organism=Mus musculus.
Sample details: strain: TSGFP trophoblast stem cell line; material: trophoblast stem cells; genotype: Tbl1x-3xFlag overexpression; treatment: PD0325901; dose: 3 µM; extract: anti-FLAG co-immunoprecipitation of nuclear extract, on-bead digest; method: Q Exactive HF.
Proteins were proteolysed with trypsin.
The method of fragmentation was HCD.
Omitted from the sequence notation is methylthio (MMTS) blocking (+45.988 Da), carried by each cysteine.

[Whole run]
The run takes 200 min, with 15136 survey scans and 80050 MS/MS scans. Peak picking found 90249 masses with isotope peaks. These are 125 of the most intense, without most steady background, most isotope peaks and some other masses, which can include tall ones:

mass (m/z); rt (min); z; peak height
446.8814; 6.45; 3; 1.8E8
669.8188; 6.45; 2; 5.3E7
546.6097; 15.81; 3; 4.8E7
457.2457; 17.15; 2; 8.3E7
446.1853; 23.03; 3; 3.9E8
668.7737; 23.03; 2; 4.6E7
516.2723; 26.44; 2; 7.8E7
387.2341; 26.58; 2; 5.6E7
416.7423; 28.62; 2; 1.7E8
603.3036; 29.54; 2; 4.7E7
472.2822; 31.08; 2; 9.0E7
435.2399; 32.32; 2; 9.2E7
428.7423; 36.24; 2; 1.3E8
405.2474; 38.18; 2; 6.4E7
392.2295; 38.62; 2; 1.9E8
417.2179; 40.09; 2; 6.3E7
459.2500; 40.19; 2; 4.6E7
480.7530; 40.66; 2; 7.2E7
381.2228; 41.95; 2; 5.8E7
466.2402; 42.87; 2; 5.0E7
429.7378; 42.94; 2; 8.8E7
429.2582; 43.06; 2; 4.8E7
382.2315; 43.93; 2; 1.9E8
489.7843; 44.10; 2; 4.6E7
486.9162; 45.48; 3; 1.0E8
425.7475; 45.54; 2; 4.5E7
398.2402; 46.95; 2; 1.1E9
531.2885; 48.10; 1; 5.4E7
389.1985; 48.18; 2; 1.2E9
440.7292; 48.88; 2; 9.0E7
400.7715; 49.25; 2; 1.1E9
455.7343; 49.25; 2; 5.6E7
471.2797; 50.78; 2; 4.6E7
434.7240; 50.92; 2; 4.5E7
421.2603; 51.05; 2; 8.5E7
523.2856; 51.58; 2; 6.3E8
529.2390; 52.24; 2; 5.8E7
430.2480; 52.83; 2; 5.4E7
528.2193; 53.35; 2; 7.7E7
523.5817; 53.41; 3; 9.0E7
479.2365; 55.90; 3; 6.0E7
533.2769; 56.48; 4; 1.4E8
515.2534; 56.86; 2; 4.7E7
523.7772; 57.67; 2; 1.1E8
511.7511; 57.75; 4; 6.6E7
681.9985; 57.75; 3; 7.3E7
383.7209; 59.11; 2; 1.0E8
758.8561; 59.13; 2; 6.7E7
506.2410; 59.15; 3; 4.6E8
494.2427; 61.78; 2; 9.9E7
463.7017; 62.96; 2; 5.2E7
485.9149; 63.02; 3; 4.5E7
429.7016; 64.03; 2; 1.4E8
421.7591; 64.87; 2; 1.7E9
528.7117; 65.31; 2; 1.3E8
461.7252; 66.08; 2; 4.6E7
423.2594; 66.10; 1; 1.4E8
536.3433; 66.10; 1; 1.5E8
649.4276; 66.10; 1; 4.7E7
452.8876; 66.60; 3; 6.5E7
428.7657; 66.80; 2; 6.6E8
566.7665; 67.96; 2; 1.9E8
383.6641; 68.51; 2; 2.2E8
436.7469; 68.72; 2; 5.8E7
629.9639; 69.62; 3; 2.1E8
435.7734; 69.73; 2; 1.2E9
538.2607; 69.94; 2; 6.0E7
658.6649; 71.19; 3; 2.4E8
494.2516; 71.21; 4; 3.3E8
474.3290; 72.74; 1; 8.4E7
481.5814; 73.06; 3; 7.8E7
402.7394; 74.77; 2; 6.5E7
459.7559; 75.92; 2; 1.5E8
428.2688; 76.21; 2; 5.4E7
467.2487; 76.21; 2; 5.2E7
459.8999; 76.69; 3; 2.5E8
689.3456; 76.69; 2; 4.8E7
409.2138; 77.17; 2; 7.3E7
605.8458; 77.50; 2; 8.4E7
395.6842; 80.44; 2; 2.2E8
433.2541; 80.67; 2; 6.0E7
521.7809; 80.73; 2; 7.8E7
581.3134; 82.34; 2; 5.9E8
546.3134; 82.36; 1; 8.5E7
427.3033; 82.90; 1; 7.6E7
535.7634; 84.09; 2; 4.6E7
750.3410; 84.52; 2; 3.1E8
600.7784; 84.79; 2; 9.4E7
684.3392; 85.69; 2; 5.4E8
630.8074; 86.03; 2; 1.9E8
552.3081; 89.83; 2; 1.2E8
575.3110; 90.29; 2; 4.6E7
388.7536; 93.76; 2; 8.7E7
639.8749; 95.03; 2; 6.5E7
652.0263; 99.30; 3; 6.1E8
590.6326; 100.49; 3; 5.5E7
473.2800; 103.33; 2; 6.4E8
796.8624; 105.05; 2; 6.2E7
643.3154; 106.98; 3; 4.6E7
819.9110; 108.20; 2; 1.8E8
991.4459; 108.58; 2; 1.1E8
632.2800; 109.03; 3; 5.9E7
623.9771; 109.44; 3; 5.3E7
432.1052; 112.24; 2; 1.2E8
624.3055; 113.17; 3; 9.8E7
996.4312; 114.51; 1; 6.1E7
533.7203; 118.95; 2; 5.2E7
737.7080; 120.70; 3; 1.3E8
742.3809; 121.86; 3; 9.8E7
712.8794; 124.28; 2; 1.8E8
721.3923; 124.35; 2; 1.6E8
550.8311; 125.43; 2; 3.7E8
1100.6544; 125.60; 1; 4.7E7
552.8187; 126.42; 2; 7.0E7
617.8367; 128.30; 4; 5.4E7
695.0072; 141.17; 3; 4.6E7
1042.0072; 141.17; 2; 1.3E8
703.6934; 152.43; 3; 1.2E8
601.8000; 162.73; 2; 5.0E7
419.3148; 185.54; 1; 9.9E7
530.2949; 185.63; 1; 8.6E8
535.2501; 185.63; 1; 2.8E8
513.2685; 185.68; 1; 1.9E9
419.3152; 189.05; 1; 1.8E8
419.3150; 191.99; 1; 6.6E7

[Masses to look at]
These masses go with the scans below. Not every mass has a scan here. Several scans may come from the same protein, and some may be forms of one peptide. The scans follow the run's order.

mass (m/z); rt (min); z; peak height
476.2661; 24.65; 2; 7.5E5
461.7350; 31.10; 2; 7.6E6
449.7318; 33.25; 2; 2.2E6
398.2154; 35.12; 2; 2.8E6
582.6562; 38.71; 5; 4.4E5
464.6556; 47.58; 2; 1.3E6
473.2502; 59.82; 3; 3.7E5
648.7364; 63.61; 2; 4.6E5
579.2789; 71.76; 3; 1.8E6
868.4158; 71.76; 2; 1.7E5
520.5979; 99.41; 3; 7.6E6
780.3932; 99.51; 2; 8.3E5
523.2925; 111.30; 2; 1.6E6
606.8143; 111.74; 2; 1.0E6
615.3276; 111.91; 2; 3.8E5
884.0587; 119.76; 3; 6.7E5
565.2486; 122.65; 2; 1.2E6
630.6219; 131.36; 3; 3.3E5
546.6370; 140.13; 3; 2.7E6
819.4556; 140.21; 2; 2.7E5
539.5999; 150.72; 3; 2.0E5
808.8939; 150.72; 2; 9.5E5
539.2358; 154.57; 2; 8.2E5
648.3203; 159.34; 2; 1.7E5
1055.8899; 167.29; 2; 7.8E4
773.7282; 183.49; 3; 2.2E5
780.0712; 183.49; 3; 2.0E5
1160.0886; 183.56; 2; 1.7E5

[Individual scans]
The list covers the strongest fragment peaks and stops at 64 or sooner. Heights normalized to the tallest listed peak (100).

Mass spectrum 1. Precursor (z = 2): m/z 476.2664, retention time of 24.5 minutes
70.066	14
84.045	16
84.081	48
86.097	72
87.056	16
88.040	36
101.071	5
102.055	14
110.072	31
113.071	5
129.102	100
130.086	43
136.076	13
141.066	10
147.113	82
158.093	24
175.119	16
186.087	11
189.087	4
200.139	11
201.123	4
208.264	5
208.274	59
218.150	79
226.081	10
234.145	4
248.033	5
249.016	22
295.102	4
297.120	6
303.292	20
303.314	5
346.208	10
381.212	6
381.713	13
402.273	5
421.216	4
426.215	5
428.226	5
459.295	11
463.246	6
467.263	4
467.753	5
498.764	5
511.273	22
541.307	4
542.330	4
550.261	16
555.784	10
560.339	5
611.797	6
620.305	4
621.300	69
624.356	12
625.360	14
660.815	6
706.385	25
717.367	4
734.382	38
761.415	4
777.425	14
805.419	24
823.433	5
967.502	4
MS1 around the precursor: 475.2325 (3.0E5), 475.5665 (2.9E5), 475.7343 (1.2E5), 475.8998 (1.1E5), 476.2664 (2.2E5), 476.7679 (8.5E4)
First choice: RTYEAIAK, fairly confident
Source protein: E3 ubiquitin-protein ligase TRIM35 (Trim35, Q8C006)
Interpreted peaks:
147.11,y1
218.15,y2
402.27,y4
421.22,b3
550.26,b4
621.30,b5
734.38,b6
805.42,b7
129.10,y1-H2O
130.09,y1-NH3
200.14,y2-H2O
201.12,y2-NH3
706.39,a6
777.43,a7
467.26,parent-H2O 2+
467.75,parent-NH3 2+
84.05,immonium E-H2O
84.08,immonium K-NH3
86.10,immonium L/I
102.06,immonium E
136.08,immonium Y

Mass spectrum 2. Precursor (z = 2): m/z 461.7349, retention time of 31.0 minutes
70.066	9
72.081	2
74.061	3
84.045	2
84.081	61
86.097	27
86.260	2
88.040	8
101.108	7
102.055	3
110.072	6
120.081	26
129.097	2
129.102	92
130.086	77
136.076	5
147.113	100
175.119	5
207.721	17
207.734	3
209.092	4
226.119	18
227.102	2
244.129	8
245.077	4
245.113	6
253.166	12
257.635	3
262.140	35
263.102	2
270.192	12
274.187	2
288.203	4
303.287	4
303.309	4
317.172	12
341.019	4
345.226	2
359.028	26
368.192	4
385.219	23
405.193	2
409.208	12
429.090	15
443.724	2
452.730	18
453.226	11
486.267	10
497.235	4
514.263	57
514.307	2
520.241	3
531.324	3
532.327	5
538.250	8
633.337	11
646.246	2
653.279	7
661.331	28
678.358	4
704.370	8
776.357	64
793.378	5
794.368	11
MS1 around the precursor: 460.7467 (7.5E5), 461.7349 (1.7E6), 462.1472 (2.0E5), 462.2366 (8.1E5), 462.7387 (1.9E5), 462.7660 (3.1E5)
First choice: IRDEFDK, confident
Source protein: E3 ubiquitin-protein ligase TRIM35 (Trim35, Q8C006)
Interpreted peaks:
147.11,y1
262.14,y2
409.21,y3
538.25,y4
653.28,y5
405.19,y6 2+
270.19,b2
385.22,b3
514.26,b4
257.64,b4 2+
661.33,b5
776.36,b6
129.10,y1-H2O
130.09,y1-NH3
244.13,y2-H2O
245.11,y2-NH3
520.24,y4-H2O
253.17,b2-NH3
368.19,b3-NH3
497.24,b4-NH3
486.27,a4
633.34,a5
452.73,parent-H2O 2+
453.23,parent-NH3 2+
245.08,int DE
263.10,int FD
84.05,immonium E-H2O
84.08,immonium K-NH3
86.10,immonium L/I
88.04,immonium D
101.11,immonium K
102.06,immonium E
120.08,immonium F

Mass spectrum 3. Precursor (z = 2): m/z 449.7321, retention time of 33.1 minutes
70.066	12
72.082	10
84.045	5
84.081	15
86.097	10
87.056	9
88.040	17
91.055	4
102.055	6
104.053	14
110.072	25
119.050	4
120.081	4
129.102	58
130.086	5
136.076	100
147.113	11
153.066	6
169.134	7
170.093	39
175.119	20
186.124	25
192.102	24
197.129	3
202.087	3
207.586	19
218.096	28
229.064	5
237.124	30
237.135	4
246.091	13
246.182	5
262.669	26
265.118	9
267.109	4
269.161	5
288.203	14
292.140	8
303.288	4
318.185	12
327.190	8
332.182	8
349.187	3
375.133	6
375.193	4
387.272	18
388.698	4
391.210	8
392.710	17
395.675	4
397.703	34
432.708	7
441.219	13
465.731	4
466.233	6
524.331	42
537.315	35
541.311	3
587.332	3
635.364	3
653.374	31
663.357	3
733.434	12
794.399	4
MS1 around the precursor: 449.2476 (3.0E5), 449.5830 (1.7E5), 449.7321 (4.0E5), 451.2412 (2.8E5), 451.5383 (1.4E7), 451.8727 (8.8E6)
First choice: NMEHVLR, confident
Source protein: E3 ubiquitin-protein ligase TRIM35 (Trim35, Q8C006)
Interpreted peaks:
175.12,y1
288.20,y2
387.27,y3
524.33,y4
262.67,y4 2+
653.37,y5
327.19,y5 2+
392.71,y6 2+
246.09,b2
375.13,b3
635.36,y5-H2O
318.19,y5-H2O 2+
229.06,b2-NH3
87.06,a1
218.10,a2
441.22,parent-NH3 2+
72.08,immonium V
84.05,immonium E-H2O
86.10,immonium L/I
102.06,immonium E
104.05,immonium M
110.07,immonium H

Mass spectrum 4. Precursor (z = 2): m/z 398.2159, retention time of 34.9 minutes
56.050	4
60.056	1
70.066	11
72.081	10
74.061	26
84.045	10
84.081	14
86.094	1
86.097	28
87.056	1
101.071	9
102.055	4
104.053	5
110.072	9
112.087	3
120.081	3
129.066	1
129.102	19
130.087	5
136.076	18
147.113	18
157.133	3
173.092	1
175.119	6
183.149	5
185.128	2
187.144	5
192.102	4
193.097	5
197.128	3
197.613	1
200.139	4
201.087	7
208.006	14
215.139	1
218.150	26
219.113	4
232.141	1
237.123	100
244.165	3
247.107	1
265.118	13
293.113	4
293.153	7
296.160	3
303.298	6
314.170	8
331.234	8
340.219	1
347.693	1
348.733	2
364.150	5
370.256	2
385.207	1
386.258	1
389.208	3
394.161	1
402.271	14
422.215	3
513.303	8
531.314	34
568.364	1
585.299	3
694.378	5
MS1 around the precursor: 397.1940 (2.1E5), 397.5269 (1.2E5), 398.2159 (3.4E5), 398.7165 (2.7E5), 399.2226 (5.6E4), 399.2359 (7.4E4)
Against scan 1, this peptide measures about 156.10 Da lighter. The peaks in common include that scan's y1, y2 and y4. Moved by the same mass: that scan's b3 to 265.12 (b2 here), b4 to 394.16 (b3 here).
First choice: TYEAIAK, confident
Source protein: E3 ubiquitin-protein ligase TRIM35 (Trim35, Q8C006)
Interpreted peaks:
147.11,y1
218.15,y2
331.23,y3
402.27,y4
531.31,y5
694.38,y6
347.69,y6 2+
265.12,b2
394.16,b3
129.10,y1-H2O
130.09,y1-NH3
200.14,y2-H2O
513.30,y5-H2O
247.11,b2-H2O
74.06,a1
237.12,a2
389.21,parent-H2O 2+
157.13,int AI-CO
173.09,int EA-CO
185.13,int AI
201.09,int EA
293.11,int YE
296.16,int EAI-H2O
314.17,int EAI
364.15,int YEA
385.21,int EAIA
84.05,immonium E-H2O
84.08,immonium K-NH3
86.10,immonium L/I
102.06,immonium E
136.08,immonium Y

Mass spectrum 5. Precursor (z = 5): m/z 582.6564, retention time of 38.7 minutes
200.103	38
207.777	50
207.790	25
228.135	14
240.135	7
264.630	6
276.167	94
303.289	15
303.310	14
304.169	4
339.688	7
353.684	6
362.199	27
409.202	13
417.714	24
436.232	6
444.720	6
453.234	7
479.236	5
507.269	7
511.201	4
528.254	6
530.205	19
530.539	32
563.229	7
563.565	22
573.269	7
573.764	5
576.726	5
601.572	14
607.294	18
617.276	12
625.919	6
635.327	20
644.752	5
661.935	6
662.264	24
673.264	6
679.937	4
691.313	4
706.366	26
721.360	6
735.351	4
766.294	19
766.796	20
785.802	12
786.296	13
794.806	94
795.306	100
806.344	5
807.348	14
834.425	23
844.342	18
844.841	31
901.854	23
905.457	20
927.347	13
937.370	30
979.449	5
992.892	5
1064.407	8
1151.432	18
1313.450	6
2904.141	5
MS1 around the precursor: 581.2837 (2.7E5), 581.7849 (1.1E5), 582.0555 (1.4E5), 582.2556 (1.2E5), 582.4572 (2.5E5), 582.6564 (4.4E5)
First choice: VQAHAQAQAQADVGGEGHSHSCYHDTR with an M+3 precursor, confident
Source protein: E3 ubiquitin-protein ligase TRIM35 (Trim35, Q8C006)
Interpreted peaks:
276.17,y2
528.25,y4
264.63,y4 2+
691.31,y5
927.35,y7
1064.41,y8
1151.43,y9
644.75,y10 2+
673.26,y11 2+
766.29,y13 2+
511.20,y13 3+
794.81,y14 2+
530.21,y14 3+
844.34,y15 2+
563.23,y15 3+
901.85,y16 2+
601.57,y16 3+
937.37,y17 2+
228.14,b2
436.23,b4
507.27,b5
635.33,b6
706.37,b7
353.68,b7 2+
834.43,b8
417.71,b8 2+
905.46,b9
453.23,b9 2+
785.80,y14-H2O 2+
786.30,y14-NH3 2+
992.89,y18-NH3 2+
409.20,b8-NH3 2+
444.72,b9-NH3 2+
200.10,int QA
530.54,y14 3+ isotope
563.57,y15 3+ isotope
766.80,y13 2+ isotope
795.31,y14 2+ isotope
844.84,y15 2+ isotope

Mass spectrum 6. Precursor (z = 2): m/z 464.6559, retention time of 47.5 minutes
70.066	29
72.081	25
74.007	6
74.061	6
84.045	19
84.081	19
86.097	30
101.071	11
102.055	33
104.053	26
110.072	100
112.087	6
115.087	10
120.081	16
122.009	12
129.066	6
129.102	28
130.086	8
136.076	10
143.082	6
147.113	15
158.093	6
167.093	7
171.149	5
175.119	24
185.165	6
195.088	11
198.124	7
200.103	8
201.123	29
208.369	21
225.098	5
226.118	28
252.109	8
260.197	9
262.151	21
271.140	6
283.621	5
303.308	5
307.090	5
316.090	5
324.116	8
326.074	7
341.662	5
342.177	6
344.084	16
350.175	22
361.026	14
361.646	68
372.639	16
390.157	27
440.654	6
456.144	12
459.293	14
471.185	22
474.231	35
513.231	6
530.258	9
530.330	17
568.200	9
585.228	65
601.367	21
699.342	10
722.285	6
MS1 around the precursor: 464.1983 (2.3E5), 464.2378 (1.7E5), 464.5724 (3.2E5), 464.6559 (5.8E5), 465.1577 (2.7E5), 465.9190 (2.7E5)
First choice: CGHNFCR, confident
Source protein: E3 ubiquitin-protein ligase TRIM35 (Trim35, Q8C006) (or a close relative)
Interpreted peaks:
175.12,y1
324.12,y2
471.19,y3
585.23,y4
722.29,y5
361.65,y5 2+
390.16,y6 2+
344.08,b3
158.09,y1-NH3
307.09,y2-NH3
568.20,y4-NH3
326.07,b3-H2O
122.01,a1
316.09,a3
456.14,parent-NH3 2+
110.07,immonium H
112.09,immonium R-NH3
120.08,immonium F
Likely co-fragmented peptide: SKAENMEAAAQLK [z=3] - y1 147.11, y2 260.20, y4 459.29, b5 530.26, y5 530.33, y6 601.37

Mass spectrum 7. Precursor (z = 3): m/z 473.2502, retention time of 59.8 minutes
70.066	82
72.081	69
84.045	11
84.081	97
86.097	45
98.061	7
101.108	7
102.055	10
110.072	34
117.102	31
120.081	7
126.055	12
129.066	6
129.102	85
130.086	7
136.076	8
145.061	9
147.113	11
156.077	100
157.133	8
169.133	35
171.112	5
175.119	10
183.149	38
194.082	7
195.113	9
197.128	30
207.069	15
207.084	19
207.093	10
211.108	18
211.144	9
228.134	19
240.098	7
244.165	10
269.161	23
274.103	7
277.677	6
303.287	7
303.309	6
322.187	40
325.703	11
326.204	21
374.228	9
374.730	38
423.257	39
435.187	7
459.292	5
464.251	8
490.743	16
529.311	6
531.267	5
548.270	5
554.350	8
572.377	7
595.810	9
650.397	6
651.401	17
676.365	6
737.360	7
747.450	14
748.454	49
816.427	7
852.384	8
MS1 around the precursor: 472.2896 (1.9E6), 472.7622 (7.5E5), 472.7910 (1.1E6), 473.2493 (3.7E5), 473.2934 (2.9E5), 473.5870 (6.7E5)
First choice: VQPIKDTAQDFR, confident
Source protein: E3 ubiquitin-protein ligase TRIM35 (Trim35, Q8C006)
Interpreted peaks:
175.12,y1
322.19,y2
737.36,y6
852.38,y7
490.74,y8 2+
595.81,y10 2+
228.13,b2
211.11,b2-NH3
70.07,immonium P
72.08,immonium V
84.05,immonium Q-NH3
84.08,immonium K-NH3
86.10,immonium L/I
101.11,immonium K
120.08,immonium F

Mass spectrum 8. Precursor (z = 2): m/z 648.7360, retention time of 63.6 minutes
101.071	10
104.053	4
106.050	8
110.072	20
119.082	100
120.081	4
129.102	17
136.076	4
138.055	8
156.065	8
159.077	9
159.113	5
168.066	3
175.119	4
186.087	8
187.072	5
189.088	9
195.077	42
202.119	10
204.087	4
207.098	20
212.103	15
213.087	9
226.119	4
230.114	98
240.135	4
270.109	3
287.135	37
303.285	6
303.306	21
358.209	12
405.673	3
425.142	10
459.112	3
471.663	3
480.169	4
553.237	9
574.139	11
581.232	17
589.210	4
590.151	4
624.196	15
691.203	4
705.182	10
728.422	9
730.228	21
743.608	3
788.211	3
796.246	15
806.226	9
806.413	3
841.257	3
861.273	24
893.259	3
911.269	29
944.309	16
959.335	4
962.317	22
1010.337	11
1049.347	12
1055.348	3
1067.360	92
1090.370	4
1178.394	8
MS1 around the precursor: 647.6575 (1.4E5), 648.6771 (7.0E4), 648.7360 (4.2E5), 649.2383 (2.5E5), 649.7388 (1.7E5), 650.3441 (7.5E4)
First choice: TQGVDGDHCMTS, confident
Source protein: E3 ubiquitin-protein ligase TRIM35 (Trim35, Q8C006)
Interpreted peaks:
106.05,y1
207.10,y2
624.20,y5
796.25,y7
911.27,y8
1010.34,y9
1067.36,y10
230.11,b2
287.14,b3
405.67,b8 2+
959.34,b9
480.17,b9 2+
1090.37,b10
189.09,y2-H2O
893.26,y8-H2O
1049.35,y10-H2O
1178.39,y11-NH3
589.21,y11-H2O 2+
212.10,b2-H2O
213.09,b2-NH3
270.11,b3-NH3
471.66,b9-NH3 2+
202.12,a2
186.09,int QG
425.14,int DGDH
459.11,int GDHC
101.07,immonium Q
104.05,immonium M
110.07,immonium H

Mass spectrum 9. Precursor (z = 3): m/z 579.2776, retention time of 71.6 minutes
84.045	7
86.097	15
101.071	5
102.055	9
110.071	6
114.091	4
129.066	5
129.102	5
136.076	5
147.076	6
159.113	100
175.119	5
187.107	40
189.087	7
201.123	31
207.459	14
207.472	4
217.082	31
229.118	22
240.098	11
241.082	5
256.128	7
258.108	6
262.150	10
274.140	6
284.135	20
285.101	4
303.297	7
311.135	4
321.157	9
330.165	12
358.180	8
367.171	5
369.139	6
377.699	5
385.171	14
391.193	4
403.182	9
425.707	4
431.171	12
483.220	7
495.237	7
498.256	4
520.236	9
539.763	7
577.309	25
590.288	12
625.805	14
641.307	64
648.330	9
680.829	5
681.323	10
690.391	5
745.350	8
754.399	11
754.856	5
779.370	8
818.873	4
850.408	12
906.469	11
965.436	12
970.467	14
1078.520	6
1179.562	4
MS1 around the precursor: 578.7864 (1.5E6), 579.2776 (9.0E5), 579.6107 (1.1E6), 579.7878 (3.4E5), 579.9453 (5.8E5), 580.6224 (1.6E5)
First choice: VEEQATLDAMKEESR, confident
Source protein: E3 ubiquitin-protein ligase TRIM35 (Trim35, Q8C006)
Interpreted peaks:
175.12,y1
262.15,y2
391.19,y3
520.24,y4
648.33,y5
779.37,y6
850.41,y7
425.71,y7 2+
965.44,y8
483.22,y8 2+
1078.52,y9
539.76,y9 2+
1179.56,y10
590.29,y10 2+
625.81,y11 2+
818.87,y14 2+
229.12,b2
680.83,y12-H2O 2+
681.32,y12-NH3 2+
745.35,y13-H2O 2+
201.12,a2
330.17,a3
84.05,immonium E-H2O
86.10,immonium L/I
101.07,immonium Q
102.06,immonium E

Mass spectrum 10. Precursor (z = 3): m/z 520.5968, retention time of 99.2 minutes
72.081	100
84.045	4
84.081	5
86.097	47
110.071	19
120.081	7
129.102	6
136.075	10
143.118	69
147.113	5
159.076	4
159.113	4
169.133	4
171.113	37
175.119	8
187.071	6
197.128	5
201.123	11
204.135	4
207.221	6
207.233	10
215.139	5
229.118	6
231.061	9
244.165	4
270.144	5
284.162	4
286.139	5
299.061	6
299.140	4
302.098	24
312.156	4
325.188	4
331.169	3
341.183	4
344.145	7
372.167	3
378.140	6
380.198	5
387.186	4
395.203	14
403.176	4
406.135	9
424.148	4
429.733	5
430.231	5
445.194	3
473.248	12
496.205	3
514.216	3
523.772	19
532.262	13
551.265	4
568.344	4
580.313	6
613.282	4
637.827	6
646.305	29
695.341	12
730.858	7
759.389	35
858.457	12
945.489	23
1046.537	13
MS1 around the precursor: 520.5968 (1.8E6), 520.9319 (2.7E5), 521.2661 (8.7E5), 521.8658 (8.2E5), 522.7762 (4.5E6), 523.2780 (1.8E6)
First choice: VADDLTSVINHGYR, confident
Source protein: E3 ubiquitin-protein ligase TRIM35 (Trim35, Q8C006)
Interpreted peaks:
175.12,y1
395.20,y3
532.26,y4
646.31,y5
759.39,y6
380.20,y6 2+
858.46,y7
429.73,y7 2+
945.49,y8
473.25,y8 2+
1046.54,y9
523.77,y9 2+
580.31,y10 2+
637.83,y11 2+
695.34,y12 2+
730.86,y13 2+
171.11,b2
286.14,b3
143.12,a2
159.08,int AD-CO
187.07,int AD
197.13,int LT-H2O
201.12,int DL-CO
215.14,int LT
229.12,int DL
231.06,int DD
302.10,int ADD
344.15,int DDL
445.19,int DDLT
72.08,immonium V
86.10,immonium L/I
110.07,immonium H
136.08,immonium Y
430.23,y7 2+ isotope

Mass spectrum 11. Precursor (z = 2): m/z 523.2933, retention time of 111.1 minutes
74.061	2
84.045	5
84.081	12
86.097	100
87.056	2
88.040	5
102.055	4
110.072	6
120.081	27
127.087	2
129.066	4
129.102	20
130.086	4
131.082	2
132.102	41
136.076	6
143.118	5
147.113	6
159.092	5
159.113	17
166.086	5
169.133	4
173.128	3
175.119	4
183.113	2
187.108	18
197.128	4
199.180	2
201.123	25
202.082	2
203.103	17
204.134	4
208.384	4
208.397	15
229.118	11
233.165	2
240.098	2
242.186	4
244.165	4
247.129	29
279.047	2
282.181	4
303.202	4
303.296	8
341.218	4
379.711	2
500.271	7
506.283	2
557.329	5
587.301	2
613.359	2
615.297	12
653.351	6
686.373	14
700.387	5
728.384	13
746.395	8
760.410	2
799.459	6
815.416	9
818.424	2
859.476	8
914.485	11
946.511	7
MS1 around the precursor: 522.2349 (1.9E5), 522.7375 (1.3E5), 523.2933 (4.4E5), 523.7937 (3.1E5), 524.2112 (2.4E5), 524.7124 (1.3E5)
First choice: VSIKEELDI, confident
Source protein: E3 ubiquitin-protein ligase TRIM35 (Trim35, Q8C006)
Interpreted peaks:
132.10,y1
247.13,y2
746.40,y6
859.48,y7
946.51,y8
187.11,b2
557.33,b5
686.37,b6
799.46,b7
914.49,b8
229.12,y2-H2O
728.38,y6-H2O
282.18,b3-H2O
159.11,a2
173.13,int SI-CO
183.11,int SI-H2O
201.12,int SI
242.19,int IK
500.27,int IKEE
84.05,immonium E-H2O
84.08,immonium K-NH3
86.10,immonium L/I
88.04,immonium D
102.06,immonium E

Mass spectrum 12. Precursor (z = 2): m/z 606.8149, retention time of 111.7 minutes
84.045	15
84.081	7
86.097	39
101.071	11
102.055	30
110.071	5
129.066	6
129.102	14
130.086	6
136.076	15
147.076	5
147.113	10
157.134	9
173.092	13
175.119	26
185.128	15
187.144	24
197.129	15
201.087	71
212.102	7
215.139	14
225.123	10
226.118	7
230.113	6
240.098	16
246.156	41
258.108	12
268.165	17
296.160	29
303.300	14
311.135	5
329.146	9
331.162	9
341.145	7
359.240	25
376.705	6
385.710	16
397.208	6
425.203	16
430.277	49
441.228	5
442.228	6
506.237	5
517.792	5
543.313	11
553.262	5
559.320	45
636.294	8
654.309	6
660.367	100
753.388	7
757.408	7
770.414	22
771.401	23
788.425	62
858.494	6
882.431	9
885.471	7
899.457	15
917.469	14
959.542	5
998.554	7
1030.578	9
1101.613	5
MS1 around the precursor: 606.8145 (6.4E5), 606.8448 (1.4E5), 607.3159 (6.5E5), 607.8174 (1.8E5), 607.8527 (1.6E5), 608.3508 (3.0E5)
First choice: [-17.0265]-QLAEQTEALAR, confident
Source protein: E3 ubiquitin-protein ligase TRIM35 (Trim35, Q8C006)
Interpreted peaks:
175.12,y1
246.16,y2
359.24,y3
430.28,y4
559.32,y5
660.37,y6
788.43,y7
917.47,y8
225.12,b2
296.16,b3
425.20,b4
553.26,b5
654.31,b6
770.41,y7-H2O
771.40,y7-NH3
385.71,y7-H2O 2+
899.46,y8-H2O
636.29,b6-H2O
84.05,a1
197.13,a2
268.17,a3
397.21,a4
157.13,int LA-CO
173.09,int AE-CO
185.13,int LA
201.09,int AE
212.10,int QT-H2O
230.11,int QT
240.10,int EQ-H2O
258.11,int EQ
311.14,int AEQ-H2O
329.15,int AEQ
442.23,int LAEQ
86.10,immonium L/I
101.07,immonium Q
102.06,immonium E

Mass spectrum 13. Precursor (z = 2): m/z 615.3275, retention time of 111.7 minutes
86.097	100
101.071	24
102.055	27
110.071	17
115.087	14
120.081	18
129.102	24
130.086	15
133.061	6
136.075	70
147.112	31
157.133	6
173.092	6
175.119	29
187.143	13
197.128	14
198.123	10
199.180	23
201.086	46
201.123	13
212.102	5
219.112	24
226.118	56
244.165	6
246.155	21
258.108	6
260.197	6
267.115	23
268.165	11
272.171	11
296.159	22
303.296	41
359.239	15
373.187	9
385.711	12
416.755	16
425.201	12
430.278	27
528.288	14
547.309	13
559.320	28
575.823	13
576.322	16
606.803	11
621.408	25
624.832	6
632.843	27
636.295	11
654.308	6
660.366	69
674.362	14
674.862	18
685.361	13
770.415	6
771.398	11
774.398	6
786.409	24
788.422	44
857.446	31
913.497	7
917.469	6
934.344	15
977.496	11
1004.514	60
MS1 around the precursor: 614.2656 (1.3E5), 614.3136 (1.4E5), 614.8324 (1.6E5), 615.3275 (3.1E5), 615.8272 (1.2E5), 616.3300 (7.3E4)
Against scan 12, the neutral mass is about 17.03 Da heavier. Recurring here: scan 12's y1, y2, y3, y4, y5, y6, y7 and y8.
First choice: QLAEQTEALAR, confident
Source protein: E3 ubiquitin-protein ligase TRIM35 (Trim35, Q8C006)
Interpreted peaks:
175.12,y1
246.16,y2
359.24,y3
430.28,y4
559.32,y5
660.37,y6
788.42,y7
917.47,y8
770.42,y7-H2O
771.40,y7-NH3
385.71,y7-H2O 2+
296.16,b3-NH3
425.20,b4-NH3
654.31,b6-NH3
101.07,a1
86.10,immonium L/I
102.06,immonium E

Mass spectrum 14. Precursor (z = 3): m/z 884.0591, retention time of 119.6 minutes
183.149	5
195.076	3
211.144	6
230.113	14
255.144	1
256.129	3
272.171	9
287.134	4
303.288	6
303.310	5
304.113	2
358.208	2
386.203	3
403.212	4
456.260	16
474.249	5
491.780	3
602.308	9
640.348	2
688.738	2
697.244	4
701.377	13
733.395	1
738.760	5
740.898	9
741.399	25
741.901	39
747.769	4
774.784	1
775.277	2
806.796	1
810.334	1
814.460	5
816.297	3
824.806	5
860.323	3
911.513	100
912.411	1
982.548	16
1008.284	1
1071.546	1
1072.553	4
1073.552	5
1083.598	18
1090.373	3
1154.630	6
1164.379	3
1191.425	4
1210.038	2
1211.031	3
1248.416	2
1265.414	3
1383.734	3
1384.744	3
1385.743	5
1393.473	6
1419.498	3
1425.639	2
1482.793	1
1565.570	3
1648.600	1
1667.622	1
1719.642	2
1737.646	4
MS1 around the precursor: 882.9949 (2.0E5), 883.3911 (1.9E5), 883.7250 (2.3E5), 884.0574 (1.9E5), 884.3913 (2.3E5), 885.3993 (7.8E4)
First choice: TQGVDGDHCMTSDTATAPLVQAMPR with an M+2 precursor, confident
Source protein: E3 ubiquitin-protein ligase TRIM35 (Trim35, Q8C006)
Interpreted peaks:
272.17,y2
403.21,y3
474.25,y4
602.31,y5
701.38,y6
814.46,y7
911.51,y8
456.26,y8 2+
982.55,y9
491.78,y9 2+
1083.60,y10
1154.63,y11
1210.04,y23 2+
230.11,b2
287.13,b3
386.20,b4
810.33,b8
1090.37,b10
1191.43,b11
1393.47,b13
697.24,b13 2+
747.77,b14 2+
1565.57,b15
1737.65,b17
255.14,y2-NH3
738.76,b14-H2O 2+
1648.60,b16-H2O
824.81,b16-H2O 2+
1719.64,b17-H2O
860.32,b17-H2O 2+
358.21,a4
183.15,int PL-CO
211.14,int PL
304.11,int TSD
640.35,int PLVQAM

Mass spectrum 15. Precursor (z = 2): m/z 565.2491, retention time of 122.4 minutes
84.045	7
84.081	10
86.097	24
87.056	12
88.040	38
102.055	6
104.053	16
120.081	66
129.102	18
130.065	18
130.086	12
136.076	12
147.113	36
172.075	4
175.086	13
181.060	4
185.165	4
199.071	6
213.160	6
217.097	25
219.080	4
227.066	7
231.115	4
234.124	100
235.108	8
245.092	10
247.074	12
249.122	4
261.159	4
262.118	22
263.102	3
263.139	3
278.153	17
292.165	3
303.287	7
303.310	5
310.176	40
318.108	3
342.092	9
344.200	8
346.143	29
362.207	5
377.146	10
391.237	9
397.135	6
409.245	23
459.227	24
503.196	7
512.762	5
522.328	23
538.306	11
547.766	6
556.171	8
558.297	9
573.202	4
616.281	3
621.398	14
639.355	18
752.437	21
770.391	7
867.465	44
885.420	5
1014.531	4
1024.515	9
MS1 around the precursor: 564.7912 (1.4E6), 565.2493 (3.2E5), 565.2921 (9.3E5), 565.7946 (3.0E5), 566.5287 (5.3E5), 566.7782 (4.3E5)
First choice: EDDMTFLMK, confident
Source protein: E3 ubiquitin-protein ligase TRIM35 (Trim35, Q8C006)
Interpreted peaks:
147.11,y1
278.15,y2
391.24,y3
538.31,y4
639.36,y5
770.39,y6
885.42,y7
129.10,y1-H2O
130.09,y1-NH3
227.07,b2-H2O
342.09,b3-H2O
102.06,a1
362.21,int TFL
84.05,immonium E-H2O
84.08,immonium K-NH3
86.10,immonium L/I
88.04,immonium D
104.05,immonium M
120.08,immonium F
Likely co-fragmented peptide: NFDMVIVYK [z=2] - b2 262.12, y2 310.18, b3 377.15, y3 409.25, y4 522.33, y5 621.40, y6 752.44, y7 867.47, y8 1014.53

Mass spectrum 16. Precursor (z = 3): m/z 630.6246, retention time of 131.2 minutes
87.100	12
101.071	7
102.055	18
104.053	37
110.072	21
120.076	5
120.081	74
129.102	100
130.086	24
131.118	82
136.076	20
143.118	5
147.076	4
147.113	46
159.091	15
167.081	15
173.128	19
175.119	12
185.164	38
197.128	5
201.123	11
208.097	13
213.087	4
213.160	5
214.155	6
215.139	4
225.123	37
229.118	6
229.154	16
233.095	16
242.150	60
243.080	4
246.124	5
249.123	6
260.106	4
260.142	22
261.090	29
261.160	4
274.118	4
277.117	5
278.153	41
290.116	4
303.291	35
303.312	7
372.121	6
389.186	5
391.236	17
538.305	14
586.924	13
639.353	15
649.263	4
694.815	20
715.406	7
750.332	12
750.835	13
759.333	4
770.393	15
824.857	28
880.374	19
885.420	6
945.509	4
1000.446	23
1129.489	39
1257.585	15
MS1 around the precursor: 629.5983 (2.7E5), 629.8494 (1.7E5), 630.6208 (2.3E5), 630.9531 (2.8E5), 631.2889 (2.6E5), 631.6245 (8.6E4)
Against scan 15, the neutral mass is about 760.37 Da heavier. Shared peaks include that scan's y1, y2, y3, y4, y5, y6 and y7.
First choice: LQMEMKEDDMTFLMK, confident
Source protein: E3 ubiquitin-protein ligase TRIM35 (Trim35, Q8C006)
Interpreted peaks:
147.11,y1
278.15,y2
391.24,y3
538.31,y4
639.35,y5
770.39,y6
885.42,y7
1000.45,y8
1129.49,y9
1257.59,y10
694.82,y11 2+
759.33,y12 2+
824.86,y13 2+
242.15,b2
129.10,y1-H2O
130.09,y1-NH3
260.14,y2-H2O
750.33,y12-H2O 2+
880.37,y14-NH3 2+
225.12,b2-NH3
214.16,a2
233.10,int MT
243.08,int ME-H2O
249.12,int TF
260.11,int QM
261.09,int ME
261.16,int FL
389.19,int EMK
101.07,immonium Q
102.06,immonium E
104.05,immonium M
120.08,immonium F
750.84,y12-H2O 2+ isotope

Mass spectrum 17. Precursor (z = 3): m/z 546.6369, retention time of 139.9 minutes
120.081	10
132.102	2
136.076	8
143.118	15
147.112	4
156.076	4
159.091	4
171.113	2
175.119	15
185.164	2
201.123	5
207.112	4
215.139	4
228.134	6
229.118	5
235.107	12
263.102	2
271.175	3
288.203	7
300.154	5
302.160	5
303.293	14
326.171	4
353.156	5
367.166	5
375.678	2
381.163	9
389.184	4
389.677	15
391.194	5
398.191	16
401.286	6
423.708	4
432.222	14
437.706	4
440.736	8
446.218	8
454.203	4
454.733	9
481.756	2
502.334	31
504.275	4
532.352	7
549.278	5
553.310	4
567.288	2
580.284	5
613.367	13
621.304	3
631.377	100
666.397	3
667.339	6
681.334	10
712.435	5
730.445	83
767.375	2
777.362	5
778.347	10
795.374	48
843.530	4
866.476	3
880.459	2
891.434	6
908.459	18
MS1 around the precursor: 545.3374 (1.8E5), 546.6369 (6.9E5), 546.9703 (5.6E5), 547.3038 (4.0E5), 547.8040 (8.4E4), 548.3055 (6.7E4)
First choice: TNHTLNNLVETLLR, confident
Source protein: E3 ubiquitin-protein ligase TRIM35 (Trim35, Q8C006)
Interpreted peaks:
175.12,y1
288.20,y2
401.29,y3
502.33,y4
631.38,y5
730.45,y6
843.53,y7
353.16,b3
454.20,b4
567.29,b5
681.33,b6
795.37,b7
398.19,b7 2+
908.46,b8
454.73,b8 2+
271.18,y2-NH3
613.37,y5-H2O
712.44,y6-H2O
549.28,b5-H2O
777.36,b7-H2O
778.35,b7-NH3
389.18,b7-H2O 2+
389.68,b7-NH3 2+
891.43,b8-NH3
446.22,b8-NH3 2+
667.34,b12-NH3 2+
767.38,a7
880.46,a8
201.12,int VE-CO
215.14,int TL
228.13,int LN
229.12,int VE

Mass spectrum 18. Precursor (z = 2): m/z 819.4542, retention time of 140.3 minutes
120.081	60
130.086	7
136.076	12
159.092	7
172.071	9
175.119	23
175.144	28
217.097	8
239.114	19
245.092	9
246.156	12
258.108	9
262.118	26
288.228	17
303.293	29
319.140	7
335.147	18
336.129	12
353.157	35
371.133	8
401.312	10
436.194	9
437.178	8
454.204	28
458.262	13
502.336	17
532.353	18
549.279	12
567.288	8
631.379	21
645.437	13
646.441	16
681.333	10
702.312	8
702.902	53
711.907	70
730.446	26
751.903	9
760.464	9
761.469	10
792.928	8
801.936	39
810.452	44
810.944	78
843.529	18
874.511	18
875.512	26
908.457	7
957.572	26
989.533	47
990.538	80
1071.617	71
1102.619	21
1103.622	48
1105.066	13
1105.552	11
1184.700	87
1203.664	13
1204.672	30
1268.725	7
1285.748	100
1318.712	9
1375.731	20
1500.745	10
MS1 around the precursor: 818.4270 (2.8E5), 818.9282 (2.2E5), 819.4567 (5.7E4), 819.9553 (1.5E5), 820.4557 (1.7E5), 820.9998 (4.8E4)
The same neutral mass as scan 17, in a different charge state and at about the same time. The peaks in common include that scan's b5, b6, b8, y1, y4, y5, y6 and y7.
First choice: TNHTLNNLVETLLR, confident
Source protein: E3 ubiquitin-protein ligase TRIM35 (Trim35, Q8C006)
Interpreted peaks:
175.12,y1
502.34,y4
631.38,y5
730.45,y6
843.53,y7
957.57,y8
1071.62,y9
1184.70,y10
1285.75,y11
711.91,y12 2+
353.16,b3
454.20,b4
567.29,b5
681.33,b6
908.46,b8
1268.73,y11-NH3
702.90,y12-H2O 2+
335.15,b3-H2O
336.13,b3-NH3
436.19,b4-H2O
437.18,b4-NH3
549.28,b5-H2O
810.45,parent-H2O 2+
810.94,parent-NH3 2+
239.11,int HT

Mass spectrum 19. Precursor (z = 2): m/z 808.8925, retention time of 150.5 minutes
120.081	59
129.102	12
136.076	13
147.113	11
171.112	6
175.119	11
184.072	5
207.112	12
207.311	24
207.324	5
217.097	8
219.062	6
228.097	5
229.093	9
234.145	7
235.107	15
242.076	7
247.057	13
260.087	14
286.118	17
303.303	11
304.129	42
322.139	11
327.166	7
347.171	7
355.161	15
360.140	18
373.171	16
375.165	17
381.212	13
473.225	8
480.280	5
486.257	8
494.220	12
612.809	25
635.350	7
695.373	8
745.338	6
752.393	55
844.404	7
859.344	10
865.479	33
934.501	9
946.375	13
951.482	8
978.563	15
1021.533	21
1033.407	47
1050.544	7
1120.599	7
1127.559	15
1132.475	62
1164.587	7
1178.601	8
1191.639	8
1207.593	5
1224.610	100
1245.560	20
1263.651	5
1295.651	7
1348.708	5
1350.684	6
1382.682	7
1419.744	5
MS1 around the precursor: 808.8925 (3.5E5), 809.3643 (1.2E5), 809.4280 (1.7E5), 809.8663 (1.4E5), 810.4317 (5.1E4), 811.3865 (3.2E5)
First choice: FSSAPCLLGSQVFSK, confident
Source protein: E3 ubiquitin-protein ligase TRIM35 (Trim35, Q8C006)
Interpreted peaks:
147.11,y1
234.15,y2
381.21,y3
480.28,y4
695.37,y6
752.39,y7
865.48,y8
978.56,y9
1127.56,y10
1224.61,y11
612.81,y11 2+
1295.65,y12
1382.68,y13
235.11,b2
322.14,b3
129.10,y1-H2O
1207.59,y11-NH3
217.10,b2-H2O
304.13,b3-H2O
375.17,b4-H2O
207.11,a2
171.11,int LG
219.06,int PC-CO
247.06,int PC
360.14,int PCL
473.23,int PCLL
120.08,immonium F
Likely co-fragmented peptide: TPAGLQVLNDYLADK [z=2] - b4 327.17, y8 951.48, y9 1050.54, y10 1178.60, y12 1348.71, y13 1419.74

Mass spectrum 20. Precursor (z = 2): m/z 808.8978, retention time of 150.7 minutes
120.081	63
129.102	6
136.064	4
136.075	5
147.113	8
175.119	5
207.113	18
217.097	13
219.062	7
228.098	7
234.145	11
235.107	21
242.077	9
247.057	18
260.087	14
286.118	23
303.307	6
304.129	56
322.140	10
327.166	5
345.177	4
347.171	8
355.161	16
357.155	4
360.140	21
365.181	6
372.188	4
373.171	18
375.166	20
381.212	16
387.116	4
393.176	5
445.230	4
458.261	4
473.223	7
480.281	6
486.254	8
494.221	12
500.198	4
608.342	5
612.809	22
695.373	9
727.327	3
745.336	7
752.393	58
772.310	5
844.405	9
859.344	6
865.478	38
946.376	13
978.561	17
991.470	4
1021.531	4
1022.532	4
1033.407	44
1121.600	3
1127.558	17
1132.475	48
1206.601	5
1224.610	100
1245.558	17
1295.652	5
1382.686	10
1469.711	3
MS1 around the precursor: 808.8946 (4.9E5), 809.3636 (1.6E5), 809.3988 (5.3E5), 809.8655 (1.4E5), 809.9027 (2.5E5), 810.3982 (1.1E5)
Same precursor as scan 19 and at about the same time. Shared peaks include scan 19's y7, y8, y9, y10, y11, y11 2+, y12 and y13.
First choice: FSSAPCLLGSQVFSK, confident
Source protein: E3 ubiquitin-protein ligase TRIM35 (Trim35, Q8C006)
Interpreted peaks:
147.11,y1
234.15,y2
381.21,y3
480.28,y4
608.34,y5
695.37,y6
752.39,y7
865.48,y8
978.56,y9
1127.56,y10
1224.61,y11
612.81,y11 2+
1295.65,y12
1382.69,y13
1469.71,y14
235.11,b2
322.14,b3
393.18,b4
129.10,y1-H2O
1206.60,y11-H2O
217.10,b2-H2O
304.13,b3-H2O
375.17,b4-H2O
207.11,a2
365.18,a4
219.06,int PC-CO
247.06,int PC
360.14,int PCL
372.19,int GSQV
473.22,int PCLL
120.08,immonium F

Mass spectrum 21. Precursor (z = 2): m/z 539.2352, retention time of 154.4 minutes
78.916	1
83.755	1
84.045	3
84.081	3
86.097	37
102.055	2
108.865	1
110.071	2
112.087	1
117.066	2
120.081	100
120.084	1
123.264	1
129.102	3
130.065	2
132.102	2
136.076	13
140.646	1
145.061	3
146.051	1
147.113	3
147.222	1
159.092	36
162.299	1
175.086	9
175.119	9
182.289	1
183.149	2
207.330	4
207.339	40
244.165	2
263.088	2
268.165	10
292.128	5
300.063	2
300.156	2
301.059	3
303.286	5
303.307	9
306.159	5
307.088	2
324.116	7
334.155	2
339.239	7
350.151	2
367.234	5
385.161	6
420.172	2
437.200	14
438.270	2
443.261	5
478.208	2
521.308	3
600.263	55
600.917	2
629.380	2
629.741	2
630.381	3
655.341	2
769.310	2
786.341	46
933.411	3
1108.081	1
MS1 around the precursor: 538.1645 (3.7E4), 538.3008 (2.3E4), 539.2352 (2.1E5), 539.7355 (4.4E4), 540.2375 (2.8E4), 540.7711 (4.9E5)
First choice: SGFWYLCR, confident
Source protein: E3 ubiquitin-protein ligase TRIM35 (Trim35, Q8C006)
Interpreted peaks:
175.12,y1
324.12,y2
437.20,y3
600.26,y4
786.34,y5
933.41,y6
145.06,b2
292.13,b3
478.21,b4
307.09,y2-NH3
420.17,y3-NH3
769.31,y5-NH3
385.16,y5-NH3 2+
117.07,a2
263.09,int LC
306.16,int FW-CO
334.16,int FW
350.15,int WY
86.10,immonium L/I
112.09,immonium R-NH3
120.08,immonium F
136.08,immonium Y
159.09,immonium W

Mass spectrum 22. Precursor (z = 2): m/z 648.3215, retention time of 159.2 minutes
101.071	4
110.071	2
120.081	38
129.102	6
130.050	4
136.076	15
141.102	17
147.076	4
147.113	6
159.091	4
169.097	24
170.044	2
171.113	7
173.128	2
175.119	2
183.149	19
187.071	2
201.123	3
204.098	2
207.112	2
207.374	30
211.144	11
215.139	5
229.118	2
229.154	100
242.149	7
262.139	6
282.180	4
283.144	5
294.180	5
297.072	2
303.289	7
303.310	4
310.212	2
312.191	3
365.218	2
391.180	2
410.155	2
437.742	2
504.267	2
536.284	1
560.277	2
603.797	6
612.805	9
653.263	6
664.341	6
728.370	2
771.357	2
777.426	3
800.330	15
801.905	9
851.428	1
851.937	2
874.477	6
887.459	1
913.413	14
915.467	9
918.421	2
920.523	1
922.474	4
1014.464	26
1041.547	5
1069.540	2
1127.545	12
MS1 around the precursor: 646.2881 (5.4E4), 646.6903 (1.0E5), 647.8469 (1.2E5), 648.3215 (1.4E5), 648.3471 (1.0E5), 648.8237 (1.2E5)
First choice: APLTLFCLEDK, confident
Source protein: E3 ubiquitin-protein ligase TRIM35 (Trim35, Q8C006)
Interpreted peaks:
147.11,y1
262.14,y2
391.18,y3
504.27,y4
653.26,y5
800.33,y6
913.41,y7
1014.46,y8
1127.55,y9
612.81,y10 2+
169.10,b2
282.18,b3
129.10,y1-H2O
603.80,y10-H2O 2+
365.22,b4-H2O
141.10,a2
294.18,int PLT-H2O
312.19,int PLT
410.16,int LFC
120.08,immonium F

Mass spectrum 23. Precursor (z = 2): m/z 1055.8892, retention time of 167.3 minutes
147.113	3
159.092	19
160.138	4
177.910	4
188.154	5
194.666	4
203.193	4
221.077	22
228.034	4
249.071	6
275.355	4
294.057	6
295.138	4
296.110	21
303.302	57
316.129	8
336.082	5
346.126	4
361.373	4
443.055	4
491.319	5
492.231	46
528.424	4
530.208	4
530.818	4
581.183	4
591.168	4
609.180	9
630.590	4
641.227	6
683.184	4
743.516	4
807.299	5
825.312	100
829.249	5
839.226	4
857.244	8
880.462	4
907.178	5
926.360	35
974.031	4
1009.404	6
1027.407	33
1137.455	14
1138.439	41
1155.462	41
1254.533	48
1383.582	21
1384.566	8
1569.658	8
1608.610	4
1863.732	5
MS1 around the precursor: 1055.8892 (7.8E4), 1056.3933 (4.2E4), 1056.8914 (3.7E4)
First choice: CVSGCWEVQTTPSCPVCK, confident
Source protein: E3 ubiquitin-protein ligase TRIM35 (Trim35, Q8C006)
Interpreted peaks:
147.11,y1
296.11,y2
492.23,y4
641.23,y5
825.31,y7
926.36,y8
1027.41,y9
1155.46,y10
1254.53,y11
1383.58,y12
1569.66,y13
249.07,b2
857.24,b7
807.30,y7-H2O
1009.40,y9-H2O
1137.46,y10-H2O
1138.44,y10-NH3
839.23,b7-H2O
221.08,a2
829.25,a7
294.06,int SGC
316.13,int WE
336.08,int CW
346.13,int CPV
530.21,int PSCPV
159.09,immonium W

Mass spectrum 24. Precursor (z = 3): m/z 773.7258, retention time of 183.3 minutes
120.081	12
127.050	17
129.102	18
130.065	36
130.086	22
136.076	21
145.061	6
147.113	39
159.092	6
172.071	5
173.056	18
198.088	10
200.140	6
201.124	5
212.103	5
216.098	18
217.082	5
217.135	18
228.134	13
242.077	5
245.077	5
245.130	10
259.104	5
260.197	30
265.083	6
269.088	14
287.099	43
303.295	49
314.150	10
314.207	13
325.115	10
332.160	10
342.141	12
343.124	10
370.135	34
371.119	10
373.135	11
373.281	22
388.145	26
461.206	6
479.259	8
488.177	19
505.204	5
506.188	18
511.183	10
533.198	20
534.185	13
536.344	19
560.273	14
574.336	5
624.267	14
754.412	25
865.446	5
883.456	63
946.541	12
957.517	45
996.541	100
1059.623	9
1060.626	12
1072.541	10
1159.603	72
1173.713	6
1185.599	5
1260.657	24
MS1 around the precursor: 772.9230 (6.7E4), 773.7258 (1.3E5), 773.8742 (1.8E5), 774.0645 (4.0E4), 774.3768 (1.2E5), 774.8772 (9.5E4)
First choice: MLGSVESVPFSLDPNTAAGWLK, fairly confident
Source protein: E3 ubiquitin-protein ligase TRIM35 (Trim35, Q8C006)
Interpreted peaks:
147.11,y1
260.20,y2
574.34,y5
957.52,y9
479.26,y9 2+
1072.54,y10
245.13,b2
129.10,y1-H2O
130.09,y1-NH3
217.14,a2
120.08,immonium F
159.09,immonium W

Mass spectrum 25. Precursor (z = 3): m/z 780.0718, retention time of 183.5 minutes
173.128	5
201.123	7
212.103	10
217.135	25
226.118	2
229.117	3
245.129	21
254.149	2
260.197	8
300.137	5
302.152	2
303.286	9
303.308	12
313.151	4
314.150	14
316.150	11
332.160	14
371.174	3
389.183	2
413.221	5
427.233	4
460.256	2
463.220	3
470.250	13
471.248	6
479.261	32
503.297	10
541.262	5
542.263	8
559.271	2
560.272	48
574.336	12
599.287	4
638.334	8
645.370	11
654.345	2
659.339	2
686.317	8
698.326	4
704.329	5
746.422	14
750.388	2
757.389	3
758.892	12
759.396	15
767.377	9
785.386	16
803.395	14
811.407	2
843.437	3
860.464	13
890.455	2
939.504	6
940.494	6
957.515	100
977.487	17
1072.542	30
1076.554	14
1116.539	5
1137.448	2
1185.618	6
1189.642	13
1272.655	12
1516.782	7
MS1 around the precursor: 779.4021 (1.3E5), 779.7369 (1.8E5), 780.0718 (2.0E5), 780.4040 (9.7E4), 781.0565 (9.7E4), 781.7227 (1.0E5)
First choice: MLGSVESVP[+15.9949]FSLDPNTAAGWLK with an M+3 precursor, fairly confident
Source protein: E3 ubiquitin-protein ligase TRIM35 (Trim35, Q8C006)
Interpreted peaks:
260.20,y2
503.30,y4
574.34,y5
645.37,y6
746.42,y7
860.46,y8
957.52,y9
479.26,y9 2+
1072.54,y10
1185.62,y11
1272.66,y12
245.13,b2
302.15,b3
389.18,b4
704.33,b7
803.40,b8
843.44,y8-NH3
939.50,y9-H2O
940.49,y9-NH3
371.17,b4-H2O
599.29,b6-H2O
686.32,b7-H2O
785.39,b8-H2O
217.14,a2
173.13,int SL-CO
201.12,int SL
212.10,int PN
229.12,int VE
313.15,int PNT
316.15,int SVE
463.22,int FSLD

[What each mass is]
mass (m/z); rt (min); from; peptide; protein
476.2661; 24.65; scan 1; RTYEAIAK; Trim35
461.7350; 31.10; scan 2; IRDEFDK; Trim35
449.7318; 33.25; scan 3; NMEHVLR; Trim35
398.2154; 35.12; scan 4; TYEAIAK; Trim35
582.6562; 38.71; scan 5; VQAHAQAQAQADVGGEGHSHSCYHDTR with an M+3 precursor; Trim35
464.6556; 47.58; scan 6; CGHNFCR; Trim35 (or a close relative)
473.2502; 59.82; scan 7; VQPIKDTAQDFR; Trim35
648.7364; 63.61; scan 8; TQGVDGDHCMTS; Trim35
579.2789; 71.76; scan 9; VEEQATLDAMKEESR; Trim35
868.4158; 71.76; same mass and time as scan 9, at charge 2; VEEQATLDAMKEESR; Trim35
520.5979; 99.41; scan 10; VADDLTSVINHGYR; Trim35
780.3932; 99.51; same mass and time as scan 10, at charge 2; VADDLTSVINHGYR; Trim35
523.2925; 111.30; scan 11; VSIKEELDI; Trim35
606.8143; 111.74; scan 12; [-17.0265]-QLAEQTEALAR; Trim35
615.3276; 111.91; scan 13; QLAEQTEALAR; Trim35
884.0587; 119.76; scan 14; TQGVDGDHCMTSDTATAPLVQAMPR with an M+2 precursor; Trim35
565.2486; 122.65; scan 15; EDDMTFLMK; Trim35
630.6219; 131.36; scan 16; LQMEMKEDDMTFLMK; Trim35
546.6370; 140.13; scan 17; TNHTLNNLVETLLR; Trim35
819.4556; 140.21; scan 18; TNHTLNNLVETLLR; Trim35
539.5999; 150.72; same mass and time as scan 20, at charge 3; FSSAPCLLGSQVFSK; Trim35
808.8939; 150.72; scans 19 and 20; FSSAPCLLGSQVFSK; Trim35
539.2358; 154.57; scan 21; SGFWYLCR; Trim35
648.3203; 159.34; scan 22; APLTLFCLEDK; Trim35
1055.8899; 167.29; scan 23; CVSGCWEVQTTPSCPVCK; Trim35
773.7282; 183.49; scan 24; MLGSVESVPFSLDPNTAAGWLK; Trim35
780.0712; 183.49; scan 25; MLGSVESVP[+15.9949]FSLDPNTAAGWLK with an M+3 precursor; Trim35
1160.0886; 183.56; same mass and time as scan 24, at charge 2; MLGSVESVPFSLDPNTAAGWLK; Trim35

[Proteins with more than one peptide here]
- Scans 1, 2, 3, 4, 5, 6, 7, 8, 9, 10, 11, 12, 13, 14, 15, 16, 17, 18, 19, 20, 21, 22, 23, 24 and 25: 21 peptides of E3 ubiquitin-protein ligase TRIM35 (Trim35, Q8C006). These scans cover residues 36-42, 44-61, 71-84, 106-116, 134-145, 150-156, 167-174, 187-193, 200-214, 226-236, 241-255, 295-330, 339-353, 375-434 and 493-501 of its 501 residues. 1 of the peptides could also come from a close relative.